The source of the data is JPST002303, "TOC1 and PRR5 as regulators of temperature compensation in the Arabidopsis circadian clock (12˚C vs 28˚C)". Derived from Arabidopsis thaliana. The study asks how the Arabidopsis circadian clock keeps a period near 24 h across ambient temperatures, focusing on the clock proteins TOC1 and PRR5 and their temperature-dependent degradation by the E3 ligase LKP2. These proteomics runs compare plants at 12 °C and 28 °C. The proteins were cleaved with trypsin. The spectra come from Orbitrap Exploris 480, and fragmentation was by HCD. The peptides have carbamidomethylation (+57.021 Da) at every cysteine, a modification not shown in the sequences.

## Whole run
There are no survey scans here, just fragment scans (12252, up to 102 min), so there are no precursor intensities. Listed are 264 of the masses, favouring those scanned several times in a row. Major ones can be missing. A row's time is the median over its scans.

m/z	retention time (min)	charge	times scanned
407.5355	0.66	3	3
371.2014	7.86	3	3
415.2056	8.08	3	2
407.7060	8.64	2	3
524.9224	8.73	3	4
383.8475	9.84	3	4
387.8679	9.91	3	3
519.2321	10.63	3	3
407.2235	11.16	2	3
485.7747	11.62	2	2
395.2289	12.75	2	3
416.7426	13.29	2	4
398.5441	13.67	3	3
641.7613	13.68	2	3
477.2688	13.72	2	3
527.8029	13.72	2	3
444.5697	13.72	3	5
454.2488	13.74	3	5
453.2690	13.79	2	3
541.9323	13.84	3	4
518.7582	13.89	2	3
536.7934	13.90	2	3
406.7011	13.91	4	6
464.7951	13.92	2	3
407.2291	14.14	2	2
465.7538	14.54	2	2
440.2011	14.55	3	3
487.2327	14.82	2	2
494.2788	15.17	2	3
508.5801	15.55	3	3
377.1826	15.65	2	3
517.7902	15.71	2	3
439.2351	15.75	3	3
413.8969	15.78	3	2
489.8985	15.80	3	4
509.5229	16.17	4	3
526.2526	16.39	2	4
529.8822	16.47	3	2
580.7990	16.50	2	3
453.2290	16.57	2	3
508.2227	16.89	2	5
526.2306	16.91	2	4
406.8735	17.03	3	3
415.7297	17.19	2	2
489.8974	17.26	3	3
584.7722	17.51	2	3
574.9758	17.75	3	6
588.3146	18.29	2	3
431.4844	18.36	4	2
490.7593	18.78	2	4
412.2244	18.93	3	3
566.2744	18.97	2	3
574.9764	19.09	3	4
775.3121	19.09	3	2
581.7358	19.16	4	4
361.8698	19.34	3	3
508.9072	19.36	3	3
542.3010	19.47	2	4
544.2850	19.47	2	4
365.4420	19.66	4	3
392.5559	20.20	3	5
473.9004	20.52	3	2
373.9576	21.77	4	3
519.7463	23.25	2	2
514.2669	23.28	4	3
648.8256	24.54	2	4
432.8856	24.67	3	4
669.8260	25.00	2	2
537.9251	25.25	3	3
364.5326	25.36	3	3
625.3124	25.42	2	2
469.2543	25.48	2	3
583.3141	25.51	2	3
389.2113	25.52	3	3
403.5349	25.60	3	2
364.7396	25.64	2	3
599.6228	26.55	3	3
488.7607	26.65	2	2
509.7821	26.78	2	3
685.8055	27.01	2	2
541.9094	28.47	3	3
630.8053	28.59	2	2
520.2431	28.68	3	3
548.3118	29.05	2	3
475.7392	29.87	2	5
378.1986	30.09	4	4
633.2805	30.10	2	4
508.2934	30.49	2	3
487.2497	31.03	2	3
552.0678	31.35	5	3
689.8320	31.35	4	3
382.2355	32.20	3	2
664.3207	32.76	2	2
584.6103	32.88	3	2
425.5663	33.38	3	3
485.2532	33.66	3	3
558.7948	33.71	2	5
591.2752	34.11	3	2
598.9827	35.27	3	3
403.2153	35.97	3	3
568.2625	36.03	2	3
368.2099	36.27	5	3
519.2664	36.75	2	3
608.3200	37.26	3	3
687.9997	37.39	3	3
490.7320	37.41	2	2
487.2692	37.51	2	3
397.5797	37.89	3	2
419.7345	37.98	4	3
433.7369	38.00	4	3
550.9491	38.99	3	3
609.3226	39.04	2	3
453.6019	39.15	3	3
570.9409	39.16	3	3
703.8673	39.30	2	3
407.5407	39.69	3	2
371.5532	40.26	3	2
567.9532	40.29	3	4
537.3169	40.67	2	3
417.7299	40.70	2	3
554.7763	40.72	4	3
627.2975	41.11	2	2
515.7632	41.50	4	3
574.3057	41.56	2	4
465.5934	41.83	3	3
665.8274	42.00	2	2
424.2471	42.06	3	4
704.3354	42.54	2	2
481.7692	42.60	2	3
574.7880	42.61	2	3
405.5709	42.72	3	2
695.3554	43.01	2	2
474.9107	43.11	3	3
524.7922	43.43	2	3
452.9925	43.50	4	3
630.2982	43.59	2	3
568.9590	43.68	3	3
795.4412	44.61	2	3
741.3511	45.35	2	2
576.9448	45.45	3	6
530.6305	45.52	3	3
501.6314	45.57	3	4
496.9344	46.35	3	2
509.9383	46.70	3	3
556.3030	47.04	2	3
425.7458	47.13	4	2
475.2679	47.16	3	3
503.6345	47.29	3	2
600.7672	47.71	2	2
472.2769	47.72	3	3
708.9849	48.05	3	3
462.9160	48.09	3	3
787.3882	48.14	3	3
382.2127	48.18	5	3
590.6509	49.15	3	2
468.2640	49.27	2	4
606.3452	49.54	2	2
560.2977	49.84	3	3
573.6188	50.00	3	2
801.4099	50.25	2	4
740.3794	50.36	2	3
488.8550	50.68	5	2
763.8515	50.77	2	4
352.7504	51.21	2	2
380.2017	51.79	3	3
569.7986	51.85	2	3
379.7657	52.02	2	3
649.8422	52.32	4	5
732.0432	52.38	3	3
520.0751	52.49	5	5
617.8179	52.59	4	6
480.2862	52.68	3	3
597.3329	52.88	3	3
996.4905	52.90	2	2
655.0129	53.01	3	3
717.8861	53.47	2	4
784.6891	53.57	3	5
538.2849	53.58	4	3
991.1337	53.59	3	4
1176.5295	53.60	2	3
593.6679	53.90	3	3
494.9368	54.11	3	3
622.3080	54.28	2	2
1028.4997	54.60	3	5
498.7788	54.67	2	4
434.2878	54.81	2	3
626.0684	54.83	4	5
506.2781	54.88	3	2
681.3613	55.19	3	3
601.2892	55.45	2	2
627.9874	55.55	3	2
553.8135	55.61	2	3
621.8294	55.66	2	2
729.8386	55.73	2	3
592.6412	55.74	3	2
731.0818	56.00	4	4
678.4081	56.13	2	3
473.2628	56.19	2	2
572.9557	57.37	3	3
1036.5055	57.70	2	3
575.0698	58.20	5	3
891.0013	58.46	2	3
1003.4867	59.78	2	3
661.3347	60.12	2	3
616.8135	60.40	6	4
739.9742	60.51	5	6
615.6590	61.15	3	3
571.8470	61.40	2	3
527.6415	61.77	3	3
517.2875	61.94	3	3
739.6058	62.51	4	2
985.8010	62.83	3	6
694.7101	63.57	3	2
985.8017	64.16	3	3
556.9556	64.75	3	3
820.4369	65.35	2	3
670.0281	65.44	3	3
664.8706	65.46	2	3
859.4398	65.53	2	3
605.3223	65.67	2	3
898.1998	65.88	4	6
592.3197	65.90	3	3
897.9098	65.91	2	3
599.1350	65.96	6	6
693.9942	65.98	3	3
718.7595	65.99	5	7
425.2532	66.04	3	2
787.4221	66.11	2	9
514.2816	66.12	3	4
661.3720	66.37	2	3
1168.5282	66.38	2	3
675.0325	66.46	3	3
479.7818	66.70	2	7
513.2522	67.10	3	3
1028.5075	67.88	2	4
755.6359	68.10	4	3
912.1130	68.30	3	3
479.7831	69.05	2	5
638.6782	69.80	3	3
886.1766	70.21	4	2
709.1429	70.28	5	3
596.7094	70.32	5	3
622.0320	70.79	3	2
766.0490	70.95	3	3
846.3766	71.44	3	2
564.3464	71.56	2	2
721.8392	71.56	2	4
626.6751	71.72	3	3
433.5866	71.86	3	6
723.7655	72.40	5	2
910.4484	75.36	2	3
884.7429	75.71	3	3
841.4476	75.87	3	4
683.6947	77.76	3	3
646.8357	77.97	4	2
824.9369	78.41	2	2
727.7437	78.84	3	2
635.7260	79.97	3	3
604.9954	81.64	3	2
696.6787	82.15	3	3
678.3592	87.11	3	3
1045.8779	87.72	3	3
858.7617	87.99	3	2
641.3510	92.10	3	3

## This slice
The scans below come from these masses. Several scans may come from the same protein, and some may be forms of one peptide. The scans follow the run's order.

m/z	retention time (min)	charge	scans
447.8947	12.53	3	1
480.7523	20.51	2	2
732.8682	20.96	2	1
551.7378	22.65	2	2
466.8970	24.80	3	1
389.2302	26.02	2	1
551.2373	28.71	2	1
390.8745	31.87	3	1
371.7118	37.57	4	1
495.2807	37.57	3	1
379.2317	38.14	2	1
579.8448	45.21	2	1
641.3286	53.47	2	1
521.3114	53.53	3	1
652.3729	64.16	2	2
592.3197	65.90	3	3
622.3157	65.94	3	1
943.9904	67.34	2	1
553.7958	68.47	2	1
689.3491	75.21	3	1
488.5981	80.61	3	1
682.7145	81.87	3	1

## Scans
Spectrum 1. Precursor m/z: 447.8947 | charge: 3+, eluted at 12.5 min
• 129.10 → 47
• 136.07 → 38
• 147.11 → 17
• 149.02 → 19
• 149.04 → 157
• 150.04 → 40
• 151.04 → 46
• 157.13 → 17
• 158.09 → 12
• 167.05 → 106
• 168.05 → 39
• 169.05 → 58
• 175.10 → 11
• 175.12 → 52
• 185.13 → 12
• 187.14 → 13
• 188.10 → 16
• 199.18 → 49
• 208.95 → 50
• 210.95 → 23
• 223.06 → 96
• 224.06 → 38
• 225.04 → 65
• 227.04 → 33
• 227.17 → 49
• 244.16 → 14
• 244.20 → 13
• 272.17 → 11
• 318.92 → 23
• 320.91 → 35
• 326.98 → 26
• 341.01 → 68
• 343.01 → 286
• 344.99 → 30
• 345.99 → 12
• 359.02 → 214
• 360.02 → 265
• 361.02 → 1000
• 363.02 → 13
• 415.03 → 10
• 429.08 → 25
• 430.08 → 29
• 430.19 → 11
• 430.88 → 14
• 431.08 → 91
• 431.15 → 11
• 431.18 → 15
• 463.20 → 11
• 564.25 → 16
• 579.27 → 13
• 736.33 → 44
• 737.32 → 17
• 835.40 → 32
Identified fragments: 157.13 a(2); 158.09 y(1)-NH3; 175.12 y(1); 185.13 b(2); 463.20 y(4); 564.25 y(5); 579.27 y(11)^2; 736.33 y(7); 835.40 y(8)
Top hit: LANAHVTATCGAR
Est. probability: 90%
Not ruled out: n/a

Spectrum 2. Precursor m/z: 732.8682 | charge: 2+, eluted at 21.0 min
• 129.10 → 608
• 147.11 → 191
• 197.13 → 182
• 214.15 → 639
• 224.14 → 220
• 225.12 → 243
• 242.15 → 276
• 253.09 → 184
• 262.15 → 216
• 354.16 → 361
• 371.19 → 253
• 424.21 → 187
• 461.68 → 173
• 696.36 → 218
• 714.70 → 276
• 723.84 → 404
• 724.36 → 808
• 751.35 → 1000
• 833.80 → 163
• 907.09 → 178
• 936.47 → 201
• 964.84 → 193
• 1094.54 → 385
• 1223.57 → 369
Identified fragments: 129.10 y(1)-H2O; 147.11 y(1); 214.15 a(2); 224.14 b(2)-H2O; 225.12 b(2)-NH3; 242.15 b(2); 354.16 b(3)-NH3; 371.19 b(3); 424.21 b(4)-H2O; 696.36 b(7)-H2O; 724.36 parent-NH3^2; 751.35 y(7); 936.47 y(9); 1094.54 y(11); 1223.57 y(12)
Top hit: QLEASGKPESFSGK
Est. probability: 90%
Not ruled out: n/a

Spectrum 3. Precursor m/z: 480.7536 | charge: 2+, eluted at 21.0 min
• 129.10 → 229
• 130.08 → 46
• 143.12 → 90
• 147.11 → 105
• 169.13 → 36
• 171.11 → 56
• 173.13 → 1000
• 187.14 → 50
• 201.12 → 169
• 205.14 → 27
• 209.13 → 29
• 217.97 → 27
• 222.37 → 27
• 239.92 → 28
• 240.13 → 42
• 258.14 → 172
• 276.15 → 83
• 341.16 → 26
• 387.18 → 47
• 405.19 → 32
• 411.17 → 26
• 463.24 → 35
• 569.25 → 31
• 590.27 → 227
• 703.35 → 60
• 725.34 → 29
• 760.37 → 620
Identified fragments: 129.10 y(1)-H2O; 130.08 y(1)-NH3; 143.12 int(LG-CO); 147.11 y(1); 171.11 int(LG); 173.13 a(2); 201.12 b(2); 240.13 b(3)-H2O; 258.14 b(3); 276.15 y(2); 387.18 y(3)-H2O; 405.19 y(3); 590.27 y(5); 703.35 y(6); 760.37 y(7)
Top hit: SLGLGQEEK
Est. probability: 99%
Not ruled out: n/a

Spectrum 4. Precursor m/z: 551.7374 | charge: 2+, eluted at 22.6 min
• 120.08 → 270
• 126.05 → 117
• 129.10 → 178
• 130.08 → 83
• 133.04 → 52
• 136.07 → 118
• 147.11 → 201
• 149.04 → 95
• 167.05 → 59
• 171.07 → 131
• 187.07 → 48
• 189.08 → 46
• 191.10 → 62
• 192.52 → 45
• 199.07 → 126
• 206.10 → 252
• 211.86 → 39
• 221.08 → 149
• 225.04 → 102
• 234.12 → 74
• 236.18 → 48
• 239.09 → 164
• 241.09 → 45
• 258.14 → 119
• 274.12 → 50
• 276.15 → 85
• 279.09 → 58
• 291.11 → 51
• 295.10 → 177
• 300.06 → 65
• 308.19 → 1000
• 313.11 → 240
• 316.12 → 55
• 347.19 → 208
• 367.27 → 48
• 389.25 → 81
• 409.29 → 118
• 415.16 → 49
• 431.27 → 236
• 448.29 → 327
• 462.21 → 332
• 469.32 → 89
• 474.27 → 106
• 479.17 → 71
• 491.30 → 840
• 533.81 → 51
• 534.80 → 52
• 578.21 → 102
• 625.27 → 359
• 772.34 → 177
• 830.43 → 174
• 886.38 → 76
Identified fragments: 120.08 F immonium; 129.10 y(1)-H2O; 130.08 y(1)-NH3; 136.07 Y immonium; 147.11 y(1); 189.08 a(2); 199.07 b(2)-H2O; 258.14 y(2)-H2O; 276.15 y(2); 313.11 b(3)-H2O; 347.19 y(3); 462.21 y(4); 479.17 int(YDAE); 625.27 y(5); 772.34 y(6); 886.38 y(7)
Top hit: ESNFYDAEK
Est. probability: 99%
Not ruled out: n/a

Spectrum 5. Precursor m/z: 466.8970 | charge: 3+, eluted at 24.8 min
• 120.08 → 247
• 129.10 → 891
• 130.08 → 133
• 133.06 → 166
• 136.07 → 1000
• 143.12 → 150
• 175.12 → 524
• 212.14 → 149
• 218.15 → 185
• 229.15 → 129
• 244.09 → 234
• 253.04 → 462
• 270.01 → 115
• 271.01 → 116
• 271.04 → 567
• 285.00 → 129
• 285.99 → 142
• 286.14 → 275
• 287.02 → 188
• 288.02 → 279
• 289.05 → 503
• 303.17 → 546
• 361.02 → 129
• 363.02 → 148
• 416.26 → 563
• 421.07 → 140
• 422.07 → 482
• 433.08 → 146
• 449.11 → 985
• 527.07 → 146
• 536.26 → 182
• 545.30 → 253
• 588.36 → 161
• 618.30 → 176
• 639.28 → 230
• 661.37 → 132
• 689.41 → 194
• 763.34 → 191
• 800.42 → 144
Identified fragments: 120.08 F immonium; 136.07 Y immonium; 175.12 y(1); 286.14 y(2)-NH3; 303.17 y(2); 416.26 y(3); 536.26 y(9)-NH3^2; 545.30 y(4); 618.30 y(10)^2; 639.28 b(5)
Top hit: YFRGDTNELQR
Est. probability: 99%
Not ruled out: n/a

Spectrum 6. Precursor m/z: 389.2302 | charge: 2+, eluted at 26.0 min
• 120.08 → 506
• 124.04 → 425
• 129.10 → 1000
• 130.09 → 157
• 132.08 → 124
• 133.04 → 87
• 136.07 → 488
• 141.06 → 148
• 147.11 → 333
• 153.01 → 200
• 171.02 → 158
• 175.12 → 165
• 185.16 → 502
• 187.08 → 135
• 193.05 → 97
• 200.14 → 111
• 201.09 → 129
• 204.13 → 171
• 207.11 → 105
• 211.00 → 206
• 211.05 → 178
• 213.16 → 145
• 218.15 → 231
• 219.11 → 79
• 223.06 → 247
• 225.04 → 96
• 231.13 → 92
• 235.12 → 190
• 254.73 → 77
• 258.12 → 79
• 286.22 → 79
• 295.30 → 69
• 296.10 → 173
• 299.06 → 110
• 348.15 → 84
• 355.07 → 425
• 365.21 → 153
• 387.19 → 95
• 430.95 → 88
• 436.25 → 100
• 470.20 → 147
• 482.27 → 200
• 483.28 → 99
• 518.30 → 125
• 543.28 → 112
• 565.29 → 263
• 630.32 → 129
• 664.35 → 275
Identified fragments: 120.08 F immonium; 129.10 y(1)-H2O; 130.09 y(1)-NH3; 147.11 y(1); 185.16 a(2); 200.14 y(2)-H2O; 213.16 b(2); 218.15 y(2); 348.15 int(EAF); 365.21 y(3); 436.25 y(4); 565.29 y(5); 664.35 y(6)
Top hit: IVEAFAK
Est. probability: 99%
Not ruled out: n/a

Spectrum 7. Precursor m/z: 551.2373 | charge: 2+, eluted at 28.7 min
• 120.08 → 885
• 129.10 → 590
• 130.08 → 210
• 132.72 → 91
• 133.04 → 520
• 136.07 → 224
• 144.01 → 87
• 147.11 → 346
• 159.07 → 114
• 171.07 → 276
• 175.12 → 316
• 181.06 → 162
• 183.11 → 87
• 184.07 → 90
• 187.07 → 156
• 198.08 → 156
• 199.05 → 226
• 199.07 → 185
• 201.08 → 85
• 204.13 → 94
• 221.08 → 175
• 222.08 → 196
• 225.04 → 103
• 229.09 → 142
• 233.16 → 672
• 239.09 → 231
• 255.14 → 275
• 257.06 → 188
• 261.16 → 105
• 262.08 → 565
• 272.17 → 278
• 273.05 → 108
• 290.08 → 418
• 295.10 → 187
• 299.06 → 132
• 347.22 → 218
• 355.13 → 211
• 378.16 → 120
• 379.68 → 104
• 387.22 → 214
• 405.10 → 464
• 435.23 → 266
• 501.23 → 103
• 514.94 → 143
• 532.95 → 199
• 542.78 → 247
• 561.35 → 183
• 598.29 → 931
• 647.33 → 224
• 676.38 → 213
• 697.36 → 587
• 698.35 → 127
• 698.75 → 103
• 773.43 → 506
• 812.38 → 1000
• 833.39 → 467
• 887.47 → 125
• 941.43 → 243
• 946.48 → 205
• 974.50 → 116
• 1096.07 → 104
Identified fragments: 133.04 a(1); 136.07 Y immonium; 175.12 y(1); 255.14 y(2)-NH3; 262.08 a(2); 272.17 y(2); 290.08 b(2); 378.16 int(DVY); 405.10 b(3); 435.23 y(3); 598.29 y(4); 697.36 y(5); 812.38 y(6); 941.43 y(7)
Top hit: CEDVYYPR
Est. probability: 99%
Not ruled out: n/a
Another precursor seems to contribute: QSNPDTLSLK [z=2] - 147.11 y(1); 347.22 y(3); 561.35 y(5); 676.38 y(6); 773.43 y(7); 887.47 y(8); 974.50 y(9)

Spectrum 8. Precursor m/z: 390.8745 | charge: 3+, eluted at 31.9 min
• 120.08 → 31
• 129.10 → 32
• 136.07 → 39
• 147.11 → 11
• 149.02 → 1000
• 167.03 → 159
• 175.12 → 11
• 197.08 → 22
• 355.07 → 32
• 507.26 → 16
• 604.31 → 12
Identified fragments: 120.08 F immonium; 136.07 Y immonium; 175.12 y(1); 507.26 y(4); 604.31 y(5)
Top hit: FKYQPGQFR
Est. probability: 90%
Not ruled out: n/a

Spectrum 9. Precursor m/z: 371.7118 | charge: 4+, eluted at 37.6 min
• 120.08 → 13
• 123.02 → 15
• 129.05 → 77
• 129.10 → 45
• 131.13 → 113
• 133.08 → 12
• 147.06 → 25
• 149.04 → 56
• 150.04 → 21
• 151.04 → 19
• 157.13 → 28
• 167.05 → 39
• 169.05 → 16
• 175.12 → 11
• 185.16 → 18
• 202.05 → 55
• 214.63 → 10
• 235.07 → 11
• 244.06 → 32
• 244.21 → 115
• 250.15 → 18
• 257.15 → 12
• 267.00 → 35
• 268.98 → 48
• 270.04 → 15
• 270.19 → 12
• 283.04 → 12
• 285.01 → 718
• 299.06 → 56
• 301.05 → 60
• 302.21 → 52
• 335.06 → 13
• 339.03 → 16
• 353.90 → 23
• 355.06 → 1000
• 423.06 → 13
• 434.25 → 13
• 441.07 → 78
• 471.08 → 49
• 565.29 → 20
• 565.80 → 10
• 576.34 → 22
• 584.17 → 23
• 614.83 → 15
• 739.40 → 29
Identified fragments: 120.08 F immonium; 175.12 y(1); 434.25 y(7)^2; 565.29 y(9)^2; 576.34 y(5); 614.83 y(10)^2; 739.40 y(6)
Top hit: AALVFDKYSVSKR
Est. probability: 90%
Not ruled out: n/a

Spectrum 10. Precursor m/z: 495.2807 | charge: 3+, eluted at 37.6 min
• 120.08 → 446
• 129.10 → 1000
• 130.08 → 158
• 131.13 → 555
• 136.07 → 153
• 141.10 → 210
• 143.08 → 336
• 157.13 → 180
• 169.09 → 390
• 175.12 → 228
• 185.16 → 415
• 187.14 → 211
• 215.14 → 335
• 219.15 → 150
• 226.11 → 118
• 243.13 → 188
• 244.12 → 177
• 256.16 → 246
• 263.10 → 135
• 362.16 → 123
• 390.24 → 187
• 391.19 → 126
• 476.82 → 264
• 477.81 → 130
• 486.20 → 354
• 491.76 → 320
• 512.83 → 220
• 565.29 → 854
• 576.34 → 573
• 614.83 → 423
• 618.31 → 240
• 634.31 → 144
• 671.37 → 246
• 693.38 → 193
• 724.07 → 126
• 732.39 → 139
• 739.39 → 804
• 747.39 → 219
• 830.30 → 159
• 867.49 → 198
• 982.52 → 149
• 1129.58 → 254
The same neutral mass as scan 9, at another charge and at about the same time. Recurring here: scan 9's y(1), y(5), y(6), y(9)^2 and y(10)^2.
Identified fragments: 120.08 F immonium; 136.07 Y immonium; 143.08 b(2); 175.12 y(1); 256.16 b(3); 390.24 y(3); 391.19 int(FDK); 491.76 y(8)^2; 565.29 y(9)^2; 576.34 y(5); 614.83 y(10)^2; 671.37 y(11)^2; 739.39 y(6); 867.49 y(7); 982.52 y(8); 1129.58 y(9)
Top hit: AALVFDKYSVSKR
Est. probability: 99%
Not ruled out: n/a

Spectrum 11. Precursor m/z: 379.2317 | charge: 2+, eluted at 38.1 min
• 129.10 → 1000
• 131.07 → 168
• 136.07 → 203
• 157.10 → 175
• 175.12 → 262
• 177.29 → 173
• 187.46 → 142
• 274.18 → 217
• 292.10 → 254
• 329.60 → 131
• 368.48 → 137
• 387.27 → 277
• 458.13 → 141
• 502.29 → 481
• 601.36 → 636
Identified fragments: 129.10 a(2); 157.10 b(2); 175.12 y(1); 274.18 y(2); 387.27 y(3); 502.29 y(4); 601.36 y(5)
Top hit: GVVDLVR
Est. probability: 99%
Not ruled out: n/a

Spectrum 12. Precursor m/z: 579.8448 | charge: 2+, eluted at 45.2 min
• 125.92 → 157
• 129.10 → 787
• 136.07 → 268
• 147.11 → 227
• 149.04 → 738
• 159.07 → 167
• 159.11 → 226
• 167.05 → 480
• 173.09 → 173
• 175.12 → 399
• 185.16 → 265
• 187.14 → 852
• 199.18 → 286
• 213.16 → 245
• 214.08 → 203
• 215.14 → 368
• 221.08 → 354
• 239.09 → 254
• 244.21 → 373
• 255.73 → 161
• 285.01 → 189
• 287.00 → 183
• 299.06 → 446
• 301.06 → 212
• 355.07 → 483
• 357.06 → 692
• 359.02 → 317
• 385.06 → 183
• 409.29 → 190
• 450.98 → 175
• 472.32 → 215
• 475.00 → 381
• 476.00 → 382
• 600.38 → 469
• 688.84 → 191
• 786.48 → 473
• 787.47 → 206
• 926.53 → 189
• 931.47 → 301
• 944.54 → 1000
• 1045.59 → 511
Identified fragments: 175.12 y(1); 187.14 a(2); 215.14 b(2); 472.32 y(4); 600.38 y(5); 786.48 y(7); 926.53 y(9)-H2O; 944.54 y(9); 1045.59 y(10)
Top hit: LTGTSVQILAR
Est. probability: 99%
Not ruled out: n/a

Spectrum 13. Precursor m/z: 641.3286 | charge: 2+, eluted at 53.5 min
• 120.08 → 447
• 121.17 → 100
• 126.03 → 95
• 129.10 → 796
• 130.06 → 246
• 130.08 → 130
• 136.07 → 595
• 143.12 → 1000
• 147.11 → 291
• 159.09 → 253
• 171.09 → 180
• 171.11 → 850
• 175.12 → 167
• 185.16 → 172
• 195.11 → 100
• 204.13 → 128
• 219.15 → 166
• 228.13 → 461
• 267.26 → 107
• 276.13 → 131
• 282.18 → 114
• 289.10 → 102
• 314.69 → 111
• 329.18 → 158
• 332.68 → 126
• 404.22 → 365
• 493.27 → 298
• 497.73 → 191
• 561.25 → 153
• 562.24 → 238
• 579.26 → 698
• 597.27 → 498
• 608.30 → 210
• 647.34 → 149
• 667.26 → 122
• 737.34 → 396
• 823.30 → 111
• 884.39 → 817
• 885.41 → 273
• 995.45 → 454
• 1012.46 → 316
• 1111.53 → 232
Identified fragments: 120.08 F immonium; 129.10 y(1)-H2O; 130.08 y(1)-NH3; 143.12 a(2); 147.11 y(1); 171.11 b(2); 329.18 y(3)-NH3; 493.27 y(4); 497.73 y(8)-H2O^2; 608.30 y(5); 737.34 y(6); 884.39 y(7); 995.45 y(8)-NH3; 1012.46 y(8); 1111.53 y(9)
Top hit: AVVQFEDFQAK
Est. probability: 99%
Not ruled out: n/a

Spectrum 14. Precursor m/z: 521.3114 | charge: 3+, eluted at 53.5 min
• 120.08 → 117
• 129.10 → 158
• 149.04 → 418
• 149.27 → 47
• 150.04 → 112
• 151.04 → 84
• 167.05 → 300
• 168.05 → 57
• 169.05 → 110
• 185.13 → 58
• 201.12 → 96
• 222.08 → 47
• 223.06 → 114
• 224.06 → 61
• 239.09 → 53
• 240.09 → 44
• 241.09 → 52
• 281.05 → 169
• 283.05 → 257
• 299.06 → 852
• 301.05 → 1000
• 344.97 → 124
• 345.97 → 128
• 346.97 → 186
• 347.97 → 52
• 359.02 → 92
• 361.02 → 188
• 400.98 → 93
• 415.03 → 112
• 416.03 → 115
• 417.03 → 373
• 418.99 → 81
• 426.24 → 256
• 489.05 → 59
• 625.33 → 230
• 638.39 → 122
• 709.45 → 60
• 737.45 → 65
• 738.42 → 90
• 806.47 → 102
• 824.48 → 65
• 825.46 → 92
Identified fragments: 426.24 y(4); 625.33 y(6); 638.39 b(6); 737.45 b(7); 738.42 y(7); 806.47 b(8)-H2O; 824.48 b(8); 825.46 y(8)
Top hit: IRIPTGVSIAQPGPR
Est. probability: 90%
Not ruled out: n/a

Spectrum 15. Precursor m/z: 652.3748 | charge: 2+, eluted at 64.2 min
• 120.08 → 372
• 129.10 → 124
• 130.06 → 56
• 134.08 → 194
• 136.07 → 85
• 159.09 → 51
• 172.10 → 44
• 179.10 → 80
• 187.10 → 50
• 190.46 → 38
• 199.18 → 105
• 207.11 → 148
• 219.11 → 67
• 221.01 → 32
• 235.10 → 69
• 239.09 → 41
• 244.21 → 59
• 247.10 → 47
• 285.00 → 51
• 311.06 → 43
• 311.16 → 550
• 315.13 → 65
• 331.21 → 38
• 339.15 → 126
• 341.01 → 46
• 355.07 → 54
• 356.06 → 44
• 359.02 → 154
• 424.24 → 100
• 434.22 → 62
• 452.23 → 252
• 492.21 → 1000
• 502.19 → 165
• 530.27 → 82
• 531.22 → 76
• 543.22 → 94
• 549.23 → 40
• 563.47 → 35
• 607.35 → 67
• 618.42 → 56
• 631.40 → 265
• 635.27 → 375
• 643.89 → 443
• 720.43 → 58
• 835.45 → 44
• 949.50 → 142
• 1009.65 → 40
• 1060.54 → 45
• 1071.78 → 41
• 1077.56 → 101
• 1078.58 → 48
Identified fragments: 136.07 Y immonium; 199.18 a(2); 331.21 y(3); 530.27 y(9)-H2O^2; 607.35 y(5); 720.43 y(6); 835.45 y(7); 949.50 y(8); 1060.54 y(9)-NH3; 1077.56 y(9)
Top hit: LLQNDLYLGVR
Est. probability: 90%
Not ruled out: n/a

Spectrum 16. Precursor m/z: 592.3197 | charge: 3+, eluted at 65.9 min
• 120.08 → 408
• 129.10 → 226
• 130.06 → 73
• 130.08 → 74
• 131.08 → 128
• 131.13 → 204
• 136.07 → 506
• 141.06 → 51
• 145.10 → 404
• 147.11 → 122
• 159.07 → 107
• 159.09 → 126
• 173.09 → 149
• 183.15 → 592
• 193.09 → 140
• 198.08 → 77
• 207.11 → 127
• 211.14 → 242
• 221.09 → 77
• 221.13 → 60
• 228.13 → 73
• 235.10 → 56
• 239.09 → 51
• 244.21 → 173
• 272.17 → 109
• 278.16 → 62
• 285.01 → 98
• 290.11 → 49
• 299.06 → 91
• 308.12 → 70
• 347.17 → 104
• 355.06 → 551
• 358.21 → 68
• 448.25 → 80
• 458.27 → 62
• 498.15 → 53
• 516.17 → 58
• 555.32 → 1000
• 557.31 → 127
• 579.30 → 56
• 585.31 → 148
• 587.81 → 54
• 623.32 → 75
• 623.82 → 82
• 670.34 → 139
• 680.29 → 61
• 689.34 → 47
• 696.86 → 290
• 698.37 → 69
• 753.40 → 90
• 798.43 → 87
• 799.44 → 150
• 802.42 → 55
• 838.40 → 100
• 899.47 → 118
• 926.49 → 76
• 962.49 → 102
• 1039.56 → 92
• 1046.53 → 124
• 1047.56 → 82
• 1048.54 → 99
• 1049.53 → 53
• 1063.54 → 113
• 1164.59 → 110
Identified fragments: 120.08 F immonium; 145.10 a(2); 173.09 b(2); 221.13 y(4)-NH3^2; 272.17 y(2); 278.16 y(5)^2; 347.17 int(FAQ); 358.21 int(PIF); 458.27 y(4); 555.32 y(5); 579.30 y(10)-NH3^2; 587.81 y(10)^2; 623.32 y(11)^2; 623.82 y(11)^2 iso1; 670.34 y(6); 696.86 y(12)^2; 753.40 y(13)^2; 798.43 y(7); 899.47 y(8)
Top hit: TAPIFAQFTKDPSVPR
Est. probability: 99%
Not ruled out: n/a

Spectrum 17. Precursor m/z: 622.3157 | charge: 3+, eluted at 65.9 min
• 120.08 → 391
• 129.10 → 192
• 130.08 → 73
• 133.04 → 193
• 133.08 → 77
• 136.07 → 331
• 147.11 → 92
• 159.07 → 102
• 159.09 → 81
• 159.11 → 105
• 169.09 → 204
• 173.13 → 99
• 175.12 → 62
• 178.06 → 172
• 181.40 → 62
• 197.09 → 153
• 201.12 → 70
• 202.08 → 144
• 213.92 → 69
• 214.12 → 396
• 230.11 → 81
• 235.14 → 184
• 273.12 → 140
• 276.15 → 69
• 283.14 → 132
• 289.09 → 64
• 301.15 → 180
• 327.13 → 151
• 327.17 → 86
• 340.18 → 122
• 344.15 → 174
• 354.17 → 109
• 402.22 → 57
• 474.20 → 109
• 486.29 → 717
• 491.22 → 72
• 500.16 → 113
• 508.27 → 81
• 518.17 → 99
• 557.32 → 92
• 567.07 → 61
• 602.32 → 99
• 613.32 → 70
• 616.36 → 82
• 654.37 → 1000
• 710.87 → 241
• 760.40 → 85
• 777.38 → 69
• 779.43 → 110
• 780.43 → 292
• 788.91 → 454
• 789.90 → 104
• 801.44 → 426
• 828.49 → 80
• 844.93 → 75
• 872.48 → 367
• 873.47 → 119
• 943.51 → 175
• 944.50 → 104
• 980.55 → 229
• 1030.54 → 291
Identified fragments: 133.04 a(1); 136.07 Y immonium; 175.12 y(1); 289.09 b(2); 602.32 y(5); 710.87 y(12)^2; 760.40 y(13)^2; 788.91 y(14)^2; 828.49 y(7); 943.51 y(8)
Top hit: CQGVGTRYDLLNELAR
Est. probability: 90%
Not ruled out: n/a

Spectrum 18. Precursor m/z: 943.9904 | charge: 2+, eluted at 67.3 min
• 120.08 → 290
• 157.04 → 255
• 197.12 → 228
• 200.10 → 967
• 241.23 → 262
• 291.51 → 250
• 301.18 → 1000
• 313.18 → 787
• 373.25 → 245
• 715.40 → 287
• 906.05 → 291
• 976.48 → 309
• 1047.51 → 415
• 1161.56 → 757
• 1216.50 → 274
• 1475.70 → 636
Identified fragments: 200.10 b(2); 313.18 b(3); 373.25 y(3); 715.40 y(7); 976.48 y(9); 1047.51 y(10); 1161.56 y(11); 1475.70 y(14)
Top hit: AQLVSNINACTAVGDVVR
Est. probability: 90%
Not ruled out: n/a

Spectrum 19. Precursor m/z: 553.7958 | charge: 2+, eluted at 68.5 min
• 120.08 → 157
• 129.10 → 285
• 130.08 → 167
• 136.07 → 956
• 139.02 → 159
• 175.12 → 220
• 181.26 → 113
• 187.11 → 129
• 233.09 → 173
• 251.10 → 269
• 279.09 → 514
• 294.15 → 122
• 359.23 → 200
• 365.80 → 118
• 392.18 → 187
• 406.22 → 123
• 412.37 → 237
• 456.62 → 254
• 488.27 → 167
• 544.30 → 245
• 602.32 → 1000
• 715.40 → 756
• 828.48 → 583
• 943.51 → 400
Relative to scan 17, the neutral mass is about 758.35 Da lighter. The peaks in common include scan 17's y(1), y(5), y(7) and y(8).
Identified fragments: 136.07 Y immonium; 175.12 y(1); 251.10 a(2); 279.09 b(2); 359.23 y(3); 392.18 b(3); 488.27 y(4); 602.32 y(5); 715.40 y(6); 828.48 y(7); 943.51 y(8)
Top hit: YDLLNELAR
Est. probability: 99%
Not ruled out: n/a

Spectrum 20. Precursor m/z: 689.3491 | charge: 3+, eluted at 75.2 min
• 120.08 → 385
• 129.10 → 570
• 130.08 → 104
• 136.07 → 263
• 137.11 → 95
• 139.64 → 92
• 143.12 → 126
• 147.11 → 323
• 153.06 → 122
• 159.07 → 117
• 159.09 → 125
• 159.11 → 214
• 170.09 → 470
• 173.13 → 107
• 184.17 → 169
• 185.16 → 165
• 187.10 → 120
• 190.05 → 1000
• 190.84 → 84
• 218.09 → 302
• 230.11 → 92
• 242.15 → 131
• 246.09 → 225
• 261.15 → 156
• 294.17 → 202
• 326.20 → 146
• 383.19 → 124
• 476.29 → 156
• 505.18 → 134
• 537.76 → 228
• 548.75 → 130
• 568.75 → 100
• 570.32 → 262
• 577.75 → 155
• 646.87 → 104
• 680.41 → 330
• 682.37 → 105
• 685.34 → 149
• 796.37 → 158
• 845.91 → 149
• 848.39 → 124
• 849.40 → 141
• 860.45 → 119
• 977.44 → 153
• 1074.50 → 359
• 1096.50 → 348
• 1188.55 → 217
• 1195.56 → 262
Identified fragments: 129.10 y(1)-H2O; 130.08 y(1)-NH3; 136.07 Y immonium; 147.11 y(1); 159.09 W immonium; 187.10 y(2)-NH3; 218.09 a(2); 246.09 b(2); 261.15 y(3); 548.75 y(10)^2; 796.37 y(7); 845.91 y(16)-NH3^2; 1096.50 y(10); 1195.56 y(11)
Top hit: NMLQTGLIVGGWDKYEGGK
Est. probability: 90%
Not ruled out: n/a

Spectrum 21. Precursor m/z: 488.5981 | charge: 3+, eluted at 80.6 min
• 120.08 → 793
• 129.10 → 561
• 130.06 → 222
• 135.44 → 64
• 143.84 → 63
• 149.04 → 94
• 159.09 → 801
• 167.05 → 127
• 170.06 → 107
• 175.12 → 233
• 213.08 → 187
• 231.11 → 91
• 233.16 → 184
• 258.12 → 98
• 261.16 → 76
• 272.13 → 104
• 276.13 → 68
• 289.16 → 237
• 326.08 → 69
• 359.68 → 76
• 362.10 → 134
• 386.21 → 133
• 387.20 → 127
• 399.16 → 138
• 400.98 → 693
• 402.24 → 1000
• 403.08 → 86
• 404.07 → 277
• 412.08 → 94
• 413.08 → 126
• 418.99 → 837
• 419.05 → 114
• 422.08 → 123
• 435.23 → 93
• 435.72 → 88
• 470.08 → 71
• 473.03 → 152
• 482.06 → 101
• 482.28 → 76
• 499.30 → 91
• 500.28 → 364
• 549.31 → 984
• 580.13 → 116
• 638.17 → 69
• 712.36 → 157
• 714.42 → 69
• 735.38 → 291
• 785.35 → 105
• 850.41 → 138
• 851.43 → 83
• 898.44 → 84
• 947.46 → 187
Identified fragments: 120.08 F immonium; 159.09 W immonium; 175.12 y(1); 213.08 int(PD); 233.16 int(FL-CO); 258.12 b(2)-H2O; 261.16 int(FL); 272.13 y(2)-NH3; 276.13 b(2); 289.16 y(2); 359.68 y(5)-NH3^2; 386.21 b(3)-H2O; 387.20 b(3)-NH3; 399.16 int(PDW); 402.24 y(3); 499.30 b(4)-H2O; 500.28 b(4)-NH3; 549.31 y(4); 712.36 b(6)-NH3; 735.38 y(5); 850.41 y(6); 898.44 b(7)-NH3; 947.46 y(7)
Top hit: QFKIPDWFLNR
Est. probability: 99%
Not ruled out: n/a

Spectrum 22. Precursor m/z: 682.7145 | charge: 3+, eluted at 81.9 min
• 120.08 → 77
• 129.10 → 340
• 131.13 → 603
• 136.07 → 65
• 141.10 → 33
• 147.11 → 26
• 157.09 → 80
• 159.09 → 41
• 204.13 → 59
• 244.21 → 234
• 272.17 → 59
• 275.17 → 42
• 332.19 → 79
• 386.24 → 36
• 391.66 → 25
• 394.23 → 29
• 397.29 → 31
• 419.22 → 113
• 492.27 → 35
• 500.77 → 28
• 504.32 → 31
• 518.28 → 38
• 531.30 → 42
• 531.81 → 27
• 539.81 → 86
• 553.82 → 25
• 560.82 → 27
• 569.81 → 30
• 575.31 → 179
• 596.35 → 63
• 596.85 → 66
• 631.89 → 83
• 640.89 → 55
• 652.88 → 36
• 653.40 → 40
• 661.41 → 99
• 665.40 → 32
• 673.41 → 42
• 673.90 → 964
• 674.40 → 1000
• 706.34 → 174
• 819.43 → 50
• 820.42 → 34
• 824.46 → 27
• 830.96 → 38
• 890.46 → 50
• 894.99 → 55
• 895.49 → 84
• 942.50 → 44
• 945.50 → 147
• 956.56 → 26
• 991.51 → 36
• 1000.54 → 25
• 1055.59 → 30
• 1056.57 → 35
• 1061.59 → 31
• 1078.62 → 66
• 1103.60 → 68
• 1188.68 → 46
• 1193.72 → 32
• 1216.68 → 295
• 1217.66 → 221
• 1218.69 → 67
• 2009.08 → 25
Identified fragments: 120.08 F immonium; 129.10 a(2); 147.11 y(1); 157.09 b(2); 204.13 y(2); 275.17 y(3); 332.19 y(4); 419.22 y(5); 518.28 y(6); 575.31 y(7); 706.34 y(8); 819.43 y(9); 830.96 y(17)^2; 890.46 y(10); 894.99 y(19)^2; 895.49 y(19)^2 iso1; 942.50 b(10); 945.50 y(20)^2; 991.51 y(11); 1055.59 b(11)
Top hit: GVTGAFRPGVLTALMGVSGAGK
Est. probability: 90%
Not ruled out: n/a

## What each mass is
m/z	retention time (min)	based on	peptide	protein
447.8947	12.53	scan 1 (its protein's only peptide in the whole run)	LANAHVTATCGAR	CEQORH (rests on one peptide)
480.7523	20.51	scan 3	SLGLGQEEK	hypothetical protein (A0A7G2DZ50)
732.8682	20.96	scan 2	QLEASGKPESFSGK	PSBO2
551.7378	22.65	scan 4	ESNFYDAEK	CHC1 (or a close relative)
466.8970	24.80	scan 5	YFRGDTNELQR	hypothetical protein (A0A7G2DZ50)
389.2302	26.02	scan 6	IVEAFAK	Alcohol dehydrogenase transcription factor Myb/SANT-like family protein (O80512)
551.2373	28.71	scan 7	CEDVYYPR	CKB2
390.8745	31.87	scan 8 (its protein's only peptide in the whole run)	FKYQPGQFR	CBR1 (rests on one peptide)
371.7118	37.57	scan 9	AALVFDKYSVSKR	ABCG36
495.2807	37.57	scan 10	AALVFDKYSVSKR	ABCG36
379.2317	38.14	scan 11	GVVDLVR	CPEFG (or a close relative)
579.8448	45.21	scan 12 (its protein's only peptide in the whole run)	LTGTSVQILAR	RCF3 (rests on one peptide)
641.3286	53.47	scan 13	AVVQFEDFQAK	NAD-ME2
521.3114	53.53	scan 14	IRIPTGVSIAQPGPR	Alcohol dehydrogenase transcription factor Myb/SANT-like family protein (O80512)
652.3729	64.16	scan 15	LLQNDLYLGVR	NAD-ME2
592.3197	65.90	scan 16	TAPIFAQFTKDPSVPR	At5g13450
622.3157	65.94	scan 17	CQGVGTRYDLLNELAR	ABCG36 (or a close relative)
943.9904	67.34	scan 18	AQLVSNINACTAVGDVVR	CCT7
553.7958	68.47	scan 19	YDLLNELAR	ABCG36 (or a close relative)
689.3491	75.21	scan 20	NMLQTGLIVGGWDKYEGGK	PBA1
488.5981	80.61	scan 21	QFKIPDWFLNR	RPS18A
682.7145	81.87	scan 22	GVTGAFRPGVLTALMGVSGAGK	ABCG36

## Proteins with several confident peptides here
- Scans 3 and 5: 2 peptides of hypothetical protein (AT9943_LOCUS2847, A0A7G2DZ50). These scans cover residues 125-133 and 260-270 of its 481 residues.
- Scans 6 and 14: 2 peptides of Alcohol dehydrogenase transcription factor Myb/SANT-like family protein (At2g44730, O80512). These scans cover residues 220-234 and 348-354 of its 372 residues.
- Scans 9, 10, 17, 19 and 22: 4 peptides of ABC transporter G family member 36 (ABCG36, Q9XIE2). These scans cover residues 272-287, 509-521 and 897-918 of its 1469 residues. 2 of the peptides could also come from a close relative.
- Scans 13 and 15: 2 peptides of NAD-dependent malic enzyme 2, mitochondrial (NAD-ME2, Q8L7K9). These scans cover residues 236-246 and 273-283 of its 607 residues.